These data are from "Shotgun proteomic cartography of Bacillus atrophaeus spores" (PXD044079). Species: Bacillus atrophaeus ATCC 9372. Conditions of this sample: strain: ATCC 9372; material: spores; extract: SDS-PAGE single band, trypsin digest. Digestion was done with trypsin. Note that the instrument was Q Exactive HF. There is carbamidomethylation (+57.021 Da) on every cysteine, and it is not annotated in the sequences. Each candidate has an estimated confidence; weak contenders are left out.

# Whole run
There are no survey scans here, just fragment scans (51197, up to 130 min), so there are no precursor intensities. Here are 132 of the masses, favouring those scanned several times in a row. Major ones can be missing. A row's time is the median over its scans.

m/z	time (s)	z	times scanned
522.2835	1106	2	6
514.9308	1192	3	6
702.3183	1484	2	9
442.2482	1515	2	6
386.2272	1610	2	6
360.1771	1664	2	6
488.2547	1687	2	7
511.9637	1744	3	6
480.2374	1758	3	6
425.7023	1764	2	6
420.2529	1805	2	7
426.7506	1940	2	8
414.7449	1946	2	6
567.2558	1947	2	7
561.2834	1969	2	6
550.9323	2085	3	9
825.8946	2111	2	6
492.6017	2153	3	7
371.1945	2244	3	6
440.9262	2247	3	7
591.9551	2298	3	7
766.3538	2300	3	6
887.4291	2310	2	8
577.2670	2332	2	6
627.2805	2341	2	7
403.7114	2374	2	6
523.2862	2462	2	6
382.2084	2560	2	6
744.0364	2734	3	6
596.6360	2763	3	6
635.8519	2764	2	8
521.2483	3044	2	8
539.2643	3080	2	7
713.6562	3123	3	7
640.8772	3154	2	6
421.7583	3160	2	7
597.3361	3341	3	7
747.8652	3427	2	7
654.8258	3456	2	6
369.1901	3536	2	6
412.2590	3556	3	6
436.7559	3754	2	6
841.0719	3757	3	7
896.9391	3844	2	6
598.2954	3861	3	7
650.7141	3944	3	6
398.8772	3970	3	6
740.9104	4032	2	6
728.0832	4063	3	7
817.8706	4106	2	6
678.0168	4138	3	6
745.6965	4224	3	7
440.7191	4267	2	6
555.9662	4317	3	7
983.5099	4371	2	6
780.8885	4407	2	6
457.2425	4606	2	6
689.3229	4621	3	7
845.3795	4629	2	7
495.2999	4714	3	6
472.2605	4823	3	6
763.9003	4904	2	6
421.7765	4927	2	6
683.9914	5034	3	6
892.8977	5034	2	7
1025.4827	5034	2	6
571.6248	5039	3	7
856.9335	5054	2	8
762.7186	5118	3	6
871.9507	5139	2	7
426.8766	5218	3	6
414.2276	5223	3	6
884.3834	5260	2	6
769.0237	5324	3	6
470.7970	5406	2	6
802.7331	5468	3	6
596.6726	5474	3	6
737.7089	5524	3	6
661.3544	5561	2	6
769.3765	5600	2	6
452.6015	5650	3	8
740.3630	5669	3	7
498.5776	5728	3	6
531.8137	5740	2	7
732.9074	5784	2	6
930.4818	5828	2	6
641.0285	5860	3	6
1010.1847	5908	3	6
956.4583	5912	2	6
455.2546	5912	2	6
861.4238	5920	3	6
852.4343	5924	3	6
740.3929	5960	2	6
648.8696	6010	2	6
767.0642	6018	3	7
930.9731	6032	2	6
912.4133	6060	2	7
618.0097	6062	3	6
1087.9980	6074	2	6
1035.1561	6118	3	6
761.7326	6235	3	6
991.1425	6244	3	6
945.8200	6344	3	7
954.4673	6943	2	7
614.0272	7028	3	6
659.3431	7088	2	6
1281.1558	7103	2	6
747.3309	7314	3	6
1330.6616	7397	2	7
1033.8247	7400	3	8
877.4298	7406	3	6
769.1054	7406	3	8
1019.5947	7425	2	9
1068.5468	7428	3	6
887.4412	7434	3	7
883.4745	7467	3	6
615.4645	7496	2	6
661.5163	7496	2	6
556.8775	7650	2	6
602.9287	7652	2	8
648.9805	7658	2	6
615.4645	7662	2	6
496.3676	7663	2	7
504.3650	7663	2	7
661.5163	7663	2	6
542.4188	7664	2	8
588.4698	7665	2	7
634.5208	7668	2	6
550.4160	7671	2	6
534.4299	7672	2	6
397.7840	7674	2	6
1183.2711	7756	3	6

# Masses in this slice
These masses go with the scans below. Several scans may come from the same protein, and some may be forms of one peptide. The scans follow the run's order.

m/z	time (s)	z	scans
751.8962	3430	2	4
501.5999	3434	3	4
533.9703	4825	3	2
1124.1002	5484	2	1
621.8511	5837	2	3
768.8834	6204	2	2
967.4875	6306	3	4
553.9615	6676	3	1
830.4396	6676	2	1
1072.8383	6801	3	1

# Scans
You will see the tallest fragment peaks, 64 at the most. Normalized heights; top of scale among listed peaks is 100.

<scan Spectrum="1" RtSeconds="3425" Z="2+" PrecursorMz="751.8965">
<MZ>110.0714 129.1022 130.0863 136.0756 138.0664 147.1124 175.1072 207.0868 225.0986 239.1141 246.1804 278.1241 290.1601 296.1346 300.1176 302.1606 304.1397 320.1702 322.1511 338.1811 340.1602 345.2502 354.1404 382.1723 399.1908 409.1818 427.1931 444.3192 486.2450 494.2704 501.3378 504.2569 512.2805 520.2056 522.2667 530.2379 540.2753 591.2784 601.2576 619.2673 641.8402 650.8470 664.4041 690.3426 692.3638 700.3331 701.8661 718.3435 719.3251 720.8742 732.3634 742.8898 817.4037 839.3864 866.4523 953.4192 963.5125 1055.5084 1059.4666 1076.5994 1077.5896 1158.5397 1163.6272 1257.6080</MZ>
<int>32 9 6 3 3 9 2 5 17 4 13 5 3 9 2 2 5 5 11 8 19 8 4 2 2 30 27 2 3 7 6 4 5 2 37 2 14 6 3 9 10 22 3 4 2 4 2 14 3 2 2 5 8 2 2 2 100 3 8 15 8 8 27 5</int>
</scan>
Best candidate: TTHSIPDSYGVVVK
Assignment confidence: almost certain
Source protein: Ribonuclease J (rnj, A0ABM5LVU7)
Annotated peaks:
110.0714  immonium H
129.1022  y1-H2O
130.0863  y1-NH3
136.0756  immonium Y
147.1124  y1
175.1072  a2
207.0868  int(HS-H2O)
225.0986  int(HS)
239.1141  int(TH)
246.1804  y2
300.1176  int(PDS)
320.1702  int(HSI-H2O)
322.1511  b3-H2O
338.1811  int(HSI)
340.1602  b3
345.2502  y3
409.1818  b4-H2O
427.1931  b4
444.3192  y4
501.3378  y5
512.2805  a5
520.2056  int(PDSYG)
522.2667  b5-H2O
530.2379  b10^2+
540.2753  b5
619.2673  int(PDSYGV)
641.8402  y12-H2O^2+
650.8470  y12^2+
664.4041  y6
692.3638  y13-H2O^2+
742.8898  precursor-H2O^2+
839.3864  b8
866.4523  y8
963.5125  y9
1059.4666  b10
1076.5994  y10
1158.5397  b11
1163.6272  y11
1257.6080  b12

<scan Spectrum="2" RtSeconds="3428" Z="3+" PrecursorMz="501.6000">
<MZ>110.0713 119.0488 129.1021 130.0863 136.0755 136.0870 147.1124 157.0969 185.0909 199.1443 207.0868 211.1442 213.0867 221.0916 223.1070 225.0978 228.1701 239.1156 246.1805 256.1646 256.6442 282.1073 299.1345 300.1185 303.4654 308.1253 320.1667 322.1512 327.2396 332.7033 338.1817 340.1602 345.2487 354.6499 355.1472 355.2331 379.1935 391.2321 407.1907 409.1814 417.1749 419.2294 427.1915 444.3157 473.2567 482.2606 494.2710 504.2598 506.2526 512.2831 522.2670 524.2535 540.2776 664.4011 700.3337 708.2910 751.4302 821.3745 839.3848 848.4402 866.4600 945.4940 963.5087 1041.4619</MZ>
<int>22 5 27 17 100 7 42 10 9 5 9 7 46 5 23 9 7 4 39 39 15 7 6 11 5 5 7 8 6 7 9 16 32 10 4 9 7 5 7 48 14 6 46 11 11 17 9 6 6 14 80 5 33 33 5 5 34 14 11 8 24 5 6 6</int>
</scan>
The same neutral mass as scan 1, at another charge and at about the same time. Shared peaks include scan 1's b8, y1, y2, y3, y4, y6, y8 and y9.
Best candidate: TTHSIPDSYGVVVK
Assignment confidence: almost certain
Source protein: Ribonuclease J (rnj, A0ABM5LVU7)
Annotated peaks:
110.0713  immonium H
129.1021  y1-H2O
130.0863  y1-NH3
136.0755  immonium Y
147.1124  y1
157.0969  int(GV)
185.0909  b2-H2O
199.1443  int(VV)
207.0868  int(HS-H2O)
211.1442  int(IP)
213.0867  int(PD)
221.0916  int(YG)
225.0978  int(HS)
228.1701  y2-H2O
246.1805  y2
256.1646  int(GVV)
282.1073  int(PDS-H2O)
300.1185  int(PDS)
308.1253  int(SYG)
322.1512  b3-H2O
327.2396  y3-H2O
332.7033  y6^2+
338.1817  int(HSI)
340.1602  b3
345.2487  y3
355.2331  int(GVVV)
407.1907  int(SYGV)
409.1814  b4-H2O
419.2294  int(YGVV)
427.1915  b4
444.3157  y4
473.2567  y9-H2O^2+
482.2606  y9^2+
512.2831  a5
522.2670  b5-H2O
540.2776  b5
664.4011  y6
751.4302  y7
821.3745  b8-H2O
839.3848  b8
848.4402  y8-H2O
866.4600  y8
945.4940  y9-H2O
963.5087  y9
1041.4619  b10-H2O

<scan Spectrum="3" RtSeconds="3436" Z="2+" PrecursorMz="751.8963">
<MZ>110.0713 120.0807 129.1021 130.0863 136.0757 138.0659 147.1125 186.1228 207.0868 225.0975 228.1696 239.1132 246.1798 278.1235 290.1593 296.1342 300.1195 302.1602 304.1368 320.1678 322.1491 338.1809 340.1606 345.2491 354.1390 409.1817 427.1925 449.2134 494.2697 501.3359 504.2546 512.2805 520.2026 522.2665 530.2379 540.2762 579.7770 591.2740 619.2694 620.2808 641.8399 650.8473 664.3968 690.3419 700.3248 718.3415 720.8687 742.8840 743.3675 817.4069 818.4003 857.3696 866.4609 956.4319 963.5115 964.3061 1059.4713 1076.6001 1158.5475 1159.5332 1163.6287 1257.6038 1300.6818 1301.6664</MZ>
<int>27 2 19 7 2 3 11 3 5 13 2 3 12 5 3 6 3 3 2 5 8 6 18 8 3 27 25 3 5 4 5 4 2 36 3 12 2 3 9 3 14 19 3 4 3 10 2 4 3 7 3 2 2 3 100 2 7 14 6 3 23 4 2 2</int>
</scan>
Same neutral mass as scan 2, at another charge and at about the same time. The peaks in common include that scan's b4, b5, y1, y2, y3, y6, y8 and y9.
Best candidate: TTHSIPDSYGVVVK
Assignment confidence: almost certain
Source protein: Ribonuclease J (rnj, A0ABM5LVU7)
Annotated peaks:
110.0713  immonium H
129.1021  y1-H2O
130.0863  y1-NH3
136.0757  immonium Y
147.1125  y1
207.0868  int(HS-H2O)
225.0975  int(HS)
228.1696  y2-H2O
239.1132  int(TH)
246.1798  y2
300.1195  int(PDS)
322.1491  b3-H2O
338.1809  int(HSI)
340.1606  b3
345.2491  y3
409.1817  b4-H2O
427.1925  b4
501.3359  y5
512.2805  a5
520.2026  int(PDSYG)
522.2665  b5-H2O
530.2379  b10^2+
540.2762  b5
579.7770  b11^2+
619.2694  int(PDSYGV)
641.8399  y12-H2O^2+
650.8473  y12^2+
664.3968  y6
742.8840  precursor-H2O^2+
866.4609  y8
963.5115  y9
1059.4713  b10
1076.6001  y10
1158.5475  b11
1163.6287  y11
1257.6038  b12
1300.6818  y12

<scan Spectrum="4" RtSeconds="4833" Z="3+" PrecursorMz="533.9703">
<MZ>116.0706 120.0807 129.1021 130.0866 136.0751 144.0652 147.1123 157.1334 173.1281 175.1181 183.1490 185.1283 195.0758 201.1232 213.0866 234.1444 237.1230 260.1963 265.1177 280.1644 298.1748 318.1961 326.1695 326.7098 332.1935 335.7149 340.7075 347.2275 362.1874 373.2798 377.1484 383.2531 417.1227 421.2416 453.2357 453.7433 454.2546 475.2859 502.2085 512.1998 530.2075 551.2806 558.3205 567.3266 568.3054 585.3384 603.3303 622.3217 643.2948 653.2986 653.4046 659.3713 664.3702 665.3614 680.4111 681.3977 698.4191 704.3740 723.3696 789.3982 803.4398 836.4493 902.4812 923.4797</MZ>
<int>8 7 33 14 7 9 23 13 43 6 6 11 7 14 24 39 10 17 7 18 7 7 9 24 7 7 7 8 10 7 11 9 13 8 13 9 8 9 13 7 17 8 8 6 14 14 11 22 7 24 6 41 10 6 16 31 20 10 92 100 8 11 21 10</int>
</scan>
Best candidate: QTKLNIIGEDDIIK
Assignment confidence: almost certain
Source protein: Ribonuclease J (rnj, A0ABM5LVU7)
Annotated peaks:
129.1021  y1-H2O
130.0866  y1-NH3
147.1123  y1
213.0866  b2-NH3
260.1963  y2
340.7075  b6-H2O^2+
373.2798  y3
417.1227  int(GEDD)
567.3266  b5-H2O
568.3054  b5-NH3
585.3384  b5
603.3303  y5
680.4111  b6-H2O
681.3977  b6-NH3
698.4191  b6
789.3982  y7
902.4812  y8

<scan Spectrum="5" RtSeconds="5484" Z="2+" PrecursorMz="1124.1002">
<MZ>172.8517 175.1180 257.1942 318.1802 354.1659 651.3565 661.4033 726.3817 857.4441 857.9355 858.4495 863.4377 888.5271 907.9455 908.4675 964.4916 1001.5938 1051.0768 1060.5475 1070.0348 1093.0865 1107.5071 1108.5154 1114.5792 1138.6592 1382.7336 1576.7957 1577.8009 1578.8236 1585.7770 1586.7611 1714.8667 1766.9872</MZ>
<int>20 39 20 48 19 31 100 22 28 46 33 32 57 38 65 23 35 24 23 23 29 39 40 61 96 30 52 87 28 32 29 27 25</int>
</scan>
Best candidate: GLFITHGHEDHIGGIPYLLR as its M+2 isotope
Assignment confidence: highly likely
Source protein: Ribonuclease J (rnj, A0ABM5LVU7)
Annotated peaks:
175.1180  y1
318.1802  b3
651.3565  b6-H2O
661.4033  y5
726.3817  b7
857.4441  y15^2+
863.4377  b8
888.5271  y8
907.9455  y16^2+
964.4916  y17^2+
1001.5938  y9
1107.5071  b10
1108.5154  b10 isotope
1114.5792  precursor-NH3^2+
1138.6592  y10
1382.7336  y12
1576.7957  y14
1577.8009  y14 isotope

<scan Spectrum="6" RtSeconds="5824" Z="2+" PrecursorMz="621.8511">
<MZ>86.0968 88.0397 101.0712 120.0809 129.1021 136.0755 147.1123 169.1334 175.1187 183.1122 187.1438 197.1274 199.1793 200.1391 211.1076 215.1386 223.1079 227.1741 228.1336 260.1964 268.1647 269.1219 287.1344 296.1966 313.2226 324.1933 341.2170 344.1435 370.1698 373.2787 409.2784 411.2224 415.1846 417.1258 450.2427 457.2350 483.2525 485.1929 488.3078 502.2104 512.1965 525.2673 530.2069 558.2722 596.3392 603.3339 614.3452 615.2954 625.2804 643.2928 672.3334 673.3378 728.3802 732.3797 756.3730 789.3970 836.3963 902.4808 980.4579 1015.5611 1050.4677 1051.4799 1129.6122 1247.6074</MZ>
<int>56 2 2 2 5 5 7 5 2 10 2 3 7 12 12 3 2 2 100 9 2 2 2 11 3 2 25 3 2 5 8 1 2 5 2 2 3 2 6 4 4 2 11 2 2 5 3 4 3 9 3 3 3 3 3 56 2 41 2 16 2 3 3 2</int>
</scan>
Relative to scan 4, this peptide measures about 357.20 Da lighter. Recurring here: scan 4's y1, y2, y3, y5, y7 and y8. Moved by the same mass: that scan's b5 to 228.1336 (b2 here), b6 to 341.2170 (b3 here).
Best candidate: LNIIGEDDIIK
Assignment confidence: almost certain
Source protein: Ribonuclease J (rnj, A0ABM5LVU7)
Annotated peaks:
86.0968  immonium L/I
88.0397  immonium D
129.1021  y1-H2O
147.1123  y1
199.1793  int(II-CO)
200.1391  a2
211.1076  b2-NH3
227.1741  int(II)
228.1336  b2
260.1964  y2
313.2226  a3
324.1933  b3-NH3
341.2170  b3
344.1435  int(DDI)
373.2787  y3
415.1846  int(IGED)
417.1258  int(GEDD)
488.3078  y4
603.3339  y5
732.3797  y6
789.3970  y7
902.4808  y8
1015.5611  y9
1129.6122  y10
Probable co-eluting peptide: ITGQTIPVAGSYFNYTK, 3+, precursor 620.66. Ions: b2 215.1386, y3 411.2224, y4 525.2673, b6 614.3452, y5 672.3334

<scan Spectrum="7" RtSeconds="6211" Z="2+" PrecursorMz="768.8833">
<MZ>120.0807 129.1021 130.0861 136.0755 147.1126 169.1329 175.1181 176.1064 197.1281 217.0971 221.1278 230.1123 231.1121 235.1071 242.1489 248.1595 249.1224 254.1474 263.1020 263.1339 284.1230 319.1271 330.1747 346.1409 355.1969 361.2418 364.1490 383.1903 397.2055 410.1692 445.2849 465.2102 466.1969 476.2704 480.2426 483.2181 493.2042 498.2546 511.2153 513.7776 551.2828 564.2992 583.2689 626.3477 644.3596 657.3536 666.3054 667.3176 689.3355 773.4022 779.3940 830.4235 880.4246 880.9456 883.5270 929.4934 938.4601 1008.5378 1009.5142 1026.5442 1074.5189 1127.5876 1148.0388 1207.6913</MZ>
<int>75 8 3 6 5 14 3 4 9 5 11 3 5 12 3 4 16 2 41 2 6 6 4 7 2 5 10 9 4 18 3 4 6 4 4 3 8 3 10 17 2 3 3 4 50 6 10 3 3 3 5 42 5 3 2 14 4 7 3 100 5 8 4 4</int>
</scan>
Best candidate: FDFTPVGEPADLTK
Assignment confidence: almost certain
Source protein: Ribonuclease J (rnj, A0ABM5LVU7)
Annotated peaks:
120.0807  immonium F
129.1021  y1-H2O
130.0861  y1-NH3
147.1126  y1
169.1329  int(PV-CO)
197.1281  int(PV)
221.1278  int(FT-CO)
231.1121  int(FT-H2O)
235.1071  a2
248.1595  y2
249.1224  int(FT)
254.1474  int(PVG)
263.1020  b2
284.1230  int(GEP)
346.1409  int(DFT-H2O)
355.1969  int(TPVG)
361.2418  y3
364.1490  int(DFT)
383.1903  int(PVGE)
397.2055  int(PADL)
410.1692  b3
476.2704  y4
480.2426  int(PVGEP)
493.2042  b4-H2O
498.2546  int(PADLT)
511.2153  b4
513.7776  y10^2+
551.2828  int(PVGEPA)
564.2992  y11^2+
626.3477  y6-H2O
644.3596  y6
773.4022  y7
830.4235  y8
929.4934  y9
1008.5378  y10-H2O
1009.5142  y10-NH3
1026.5442  y10
1127.5876  y11

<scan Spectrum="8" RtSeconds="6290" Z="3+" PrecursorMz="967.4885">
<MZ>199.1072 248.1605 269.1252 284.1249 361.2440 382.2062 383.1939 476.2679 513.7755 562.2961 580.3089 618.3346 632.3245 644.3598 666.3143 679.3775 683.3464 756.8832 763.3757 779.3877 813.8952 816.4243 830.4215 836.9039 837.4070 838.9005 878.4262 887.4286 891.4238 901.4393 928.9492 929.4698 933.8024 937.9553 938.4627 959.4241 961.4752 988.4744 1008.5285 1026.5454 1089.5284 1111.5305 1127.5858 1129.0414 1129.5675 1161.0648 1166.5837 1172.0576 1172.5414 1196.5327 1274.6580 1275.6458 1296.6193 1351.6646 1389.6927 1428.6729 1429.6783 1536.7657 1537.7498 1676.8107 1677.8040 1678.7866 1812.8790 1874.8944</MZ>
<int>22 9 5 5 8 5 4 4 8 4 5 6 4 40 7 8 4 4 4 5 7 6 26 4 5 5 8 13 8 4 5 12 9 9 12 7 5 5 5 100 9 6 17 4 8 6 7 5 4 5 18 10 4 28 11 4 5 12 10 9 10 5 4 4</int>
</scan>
Compared with scan 7, this peptide measures about 1363.69 Da heavier. The peaks in common include that scan's y2, y3, y4, y6, y8, y10, y10^2+ and y11. Shifted by that mass: scan 7's b4 to 1874.8944 (b17 here).
Best candidate: TPPGNIVHTGDFKFDFTPVGEPADLTK
Assignment confidence: almost certain
Source protein: Ribonuclease J (rnj, A0ABM5LVU7)
Annotated peaks:
199.1072  b2
248.1605  y2
269.1252  int(PGN)
284.1249  int(GEP)
361.2440  y3
382.2062  int(PGNI)
383.1939  int(PVGE)
476.2679  y4
513.7755  y10^2+
562.2961  b6-H2O
580.3089  b6
618.3346  int(PGNIVH)
644.3598  y6
679.3775  b7
813.8952  b15^2+
816.4243  b8
830.4215  y8
878.4262  b16-H2O^2+
887.4286  b16^2+
928.9492  b17-H2O^2+
933.8024  y26^3+
937.9553  b17^2+
938.4627  b17^2+ isotope
961.4752  precursor-H2O^3+
1008.5285  y10-H2O
1026.5454  y10
1089.5284  b11
1111.5305  y20^2+
1127.5858  y11
1129.0414  b21^2+
1161.0648  y21^2+
1274.6580  y12
1351.6646  y25^2+
1389.6927  y13
1536.7657  y14
1874.8944  b17

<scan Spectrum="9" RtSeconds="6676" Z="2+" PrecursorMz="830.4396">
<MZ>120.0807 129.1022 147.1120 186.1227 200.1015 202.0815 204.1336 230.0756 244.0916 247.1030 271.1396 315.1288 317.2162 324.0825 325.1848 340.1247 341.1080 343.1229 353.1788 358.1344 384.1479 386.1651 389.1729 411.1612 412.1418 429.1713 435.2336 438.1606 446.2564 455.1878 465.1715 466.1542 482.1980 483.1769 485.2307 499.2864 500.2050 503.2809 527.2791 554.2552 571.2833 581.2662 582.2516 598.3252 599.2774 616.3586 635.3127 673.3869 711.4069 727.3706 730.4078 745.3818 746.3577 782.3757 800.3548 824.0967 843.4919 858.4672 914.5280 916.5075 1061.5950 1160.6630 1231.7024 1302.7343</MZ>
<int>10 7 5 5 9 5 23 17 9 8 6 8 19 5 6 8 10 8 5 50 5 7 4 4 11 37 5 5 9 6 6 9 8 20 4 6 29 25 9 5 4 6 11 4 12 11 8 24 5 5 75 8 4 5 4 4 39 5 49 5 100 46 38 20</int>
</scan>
Best candidate: NDQAAVFALGGLGEIGK
Assignment confidence: almost certain
Source protein: Ribonuclease J (rnj, A0ABM5LVU7)
Annotated peaks:
120.0807  immonium F
129.1022  y1-H2O
147.1120  y1
186.1227  y2-H2O
200.1015  int(QA)
202.0815  a2
204.1336  y2
230.0756  b2
244.0916  int(DQ)
271.1396  int(QAA)
315.1288  int(DQA)
317.2162  y3
340.1247  b3-H2O
341.1080  b3-NH3
358.1344  b3
386.1651  int(DQAA)
411.1612  b4-H2O
412.1418  b4-NH3
429.1713  b4
446.2564  y4
482.1980  b5-H2O
483.1769  b5-NH3
500.2050  b5
503.2809  y5
571.2833  a6
581.2662  b6-H2O
582.2516  b6-NH3
599.2774  b6
616.3586  y6
673.3869  y7
730.4078  y8
800.3548  b8-NH3
843.4919  y9
914.5280  y10
1061.5950  y11
1160.6630  y12
1231.7024  y13
1302.7343  y14

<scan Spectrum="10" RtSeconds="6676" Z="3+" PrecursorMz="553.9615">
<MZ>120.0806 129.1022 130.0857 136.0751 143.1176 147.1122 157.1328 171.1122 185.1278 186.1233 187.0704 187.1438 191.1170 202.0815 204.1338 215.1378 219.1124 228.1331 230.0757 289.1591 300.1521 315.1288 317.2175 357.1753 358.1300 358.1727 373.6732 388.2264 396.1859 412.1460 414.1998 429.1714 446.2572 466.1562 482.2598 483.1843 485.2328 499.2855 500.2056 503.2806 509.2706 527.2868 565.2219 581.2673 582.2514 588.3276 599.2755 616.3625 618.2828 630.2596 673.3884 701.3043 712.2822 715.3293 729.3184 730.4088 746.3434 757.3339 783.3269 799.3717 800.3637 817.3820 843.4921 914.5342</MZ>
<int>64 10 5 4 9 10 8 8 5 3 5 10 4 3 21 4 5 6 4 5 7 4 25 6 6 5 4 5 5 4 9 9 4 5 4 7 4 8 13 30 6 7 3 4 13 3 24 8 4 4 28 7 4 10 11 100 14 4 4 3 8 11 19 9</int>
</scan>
Same neutral mass as scan 9, at another charge and at about the same time. Shared peaks include that scan's y3, y4, y5, y6, y7, y8, y9 and y10.
Best candidate: NDQAAVFALGGLGEIGK
Assignment confidence: almost certain
Source protein: Ribonuclease J (rnj, A0ABM5LVU7)
Annotated peaks:
120.0806  immonium F
129.1022  y1-H2O
130.0857  y1-NH3
143.1176  int(AV-CO)
147.1122  y1
157.1328  int(AL-CO)
171.1122  int(AV)
185.1278  int(AL)
186.1233  y2-H2O
187.0704  int(GE)
191.1170  int(FA-CO)
202.0815  a2
204.1338  y2
219.1124  int(FA)
228.1331  int(LGG)
230.0757  b2
300.1521  int(LGE)
315.1288  int(DQA)
317.2175  y3
357.1753  int(GLGE)
358.1300  b3
412.1460  b4-NH3
429.1714  b4
446.2572  y4
483.1843  b5-NH3
500.2056  b5
503.2806  y5
581.2673  b6-H2O
582.2514  b6-NH3
599.2755  b6
616.3625  y6
673.3884  y7
729.3184  b7-NH3
730.4088  y8
746.3434  b7
799.3717  b8-H2O
800.3637  b8-NH3
817.3820  b8
843.4921  y9
914.5342  y10

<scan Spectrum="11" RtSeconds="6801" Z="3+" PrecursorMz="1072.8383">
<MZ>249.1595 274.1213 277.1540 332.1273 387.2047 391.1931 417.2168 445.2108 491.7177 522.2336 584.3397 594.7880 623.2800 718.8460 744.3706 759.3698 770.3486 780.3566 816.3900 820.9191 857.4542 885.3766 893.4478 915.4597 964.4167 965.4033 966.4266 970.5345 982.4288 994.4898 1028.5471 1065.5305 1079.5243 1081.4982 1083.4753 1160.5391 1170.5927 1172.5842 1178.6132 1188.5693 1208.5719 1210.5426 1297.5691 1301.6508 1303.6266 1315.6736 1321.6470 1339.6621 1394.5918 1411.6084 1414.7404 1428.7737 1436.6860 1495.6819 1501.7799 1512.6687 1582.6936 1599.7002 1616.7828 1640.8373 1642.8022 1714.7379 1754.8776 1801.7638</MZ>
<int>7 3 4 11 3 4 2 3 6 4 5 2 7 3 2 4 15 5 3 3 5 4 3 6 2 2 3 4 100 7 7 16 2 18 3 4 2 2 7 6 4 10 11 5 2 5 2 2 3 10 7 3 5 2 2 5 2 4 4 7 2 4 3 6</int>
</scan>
Best candidate: MAEIGKEGVLCLLSDSTNSEVPDFTMSER as its M+1 isotope
Assignment confidence: almost certain
Source protein: Ribonuclease J (rnj, A0ABM5LVU7)
Annotated peaks:
274.1213  int(LC)
332.1273  b3
387.2047  int(LCL)
391.1931  y3
417.2168  a4
445.2108  b4
491.7177  y8^2+
522.2336  y4
594.7880  b11^2+
623.2800  y5
759.3698  b7
770.3486  y6
816.3900  b8
885.3766  y7
915.4597  b9
964.4167  y8-H2O
965.4033  y8-NH3
982.4288  y8
1028.5471  b10
1081.4982  y9
1188.5693  b11
1210.5426  y10
1297.5691  y11
1301.6508  b12
1394.5918  y12-NH3
1411.6084  y12
1414.7404  b13
1501.7799  b14
1512.6687  y13
1599.7002  y14
1714.7379  y15
1801.7638  y16

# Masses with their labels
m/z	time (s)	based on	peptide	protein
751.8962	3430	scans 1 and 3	TTHSIPDSYGVVVK	rnj
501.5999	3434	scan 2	TTHSIPDSYGVVVK	rnj
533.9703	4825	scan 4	QTKLNIIGEDDIIK	rnj
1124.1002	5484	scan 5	GLFITHGHEDHIGGIPYLLR as its M+2 isotope	rnj
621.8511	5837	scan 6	LNIIGEDDIIK	rnj
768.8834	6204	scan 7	FDFTPVGEPADLTK	rnj
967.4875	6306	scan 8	TPPGNIVHTGDFKFDFTPVGEPADLTK	rnj
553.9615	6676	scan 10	NDQAAVFALGGLGEIGK	rnj
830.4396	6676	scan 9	NDQAAVFALGGLGEIGK	rnj
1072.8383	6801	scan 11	MAEIGKEGVLCLLSDSTNSEVPDFTMSER as its M+1 isotope	rnj

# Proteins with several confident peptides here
- Scans 1, 2, 3, 4, 5, 6, 7, 8, 9, 10 and 11: 8 peptides of Ribonuclease J (rnj, A0ABM5LVU7). These scans cover residues 6-22, 69-88, 116-129 and 140-209 of its 555 residues.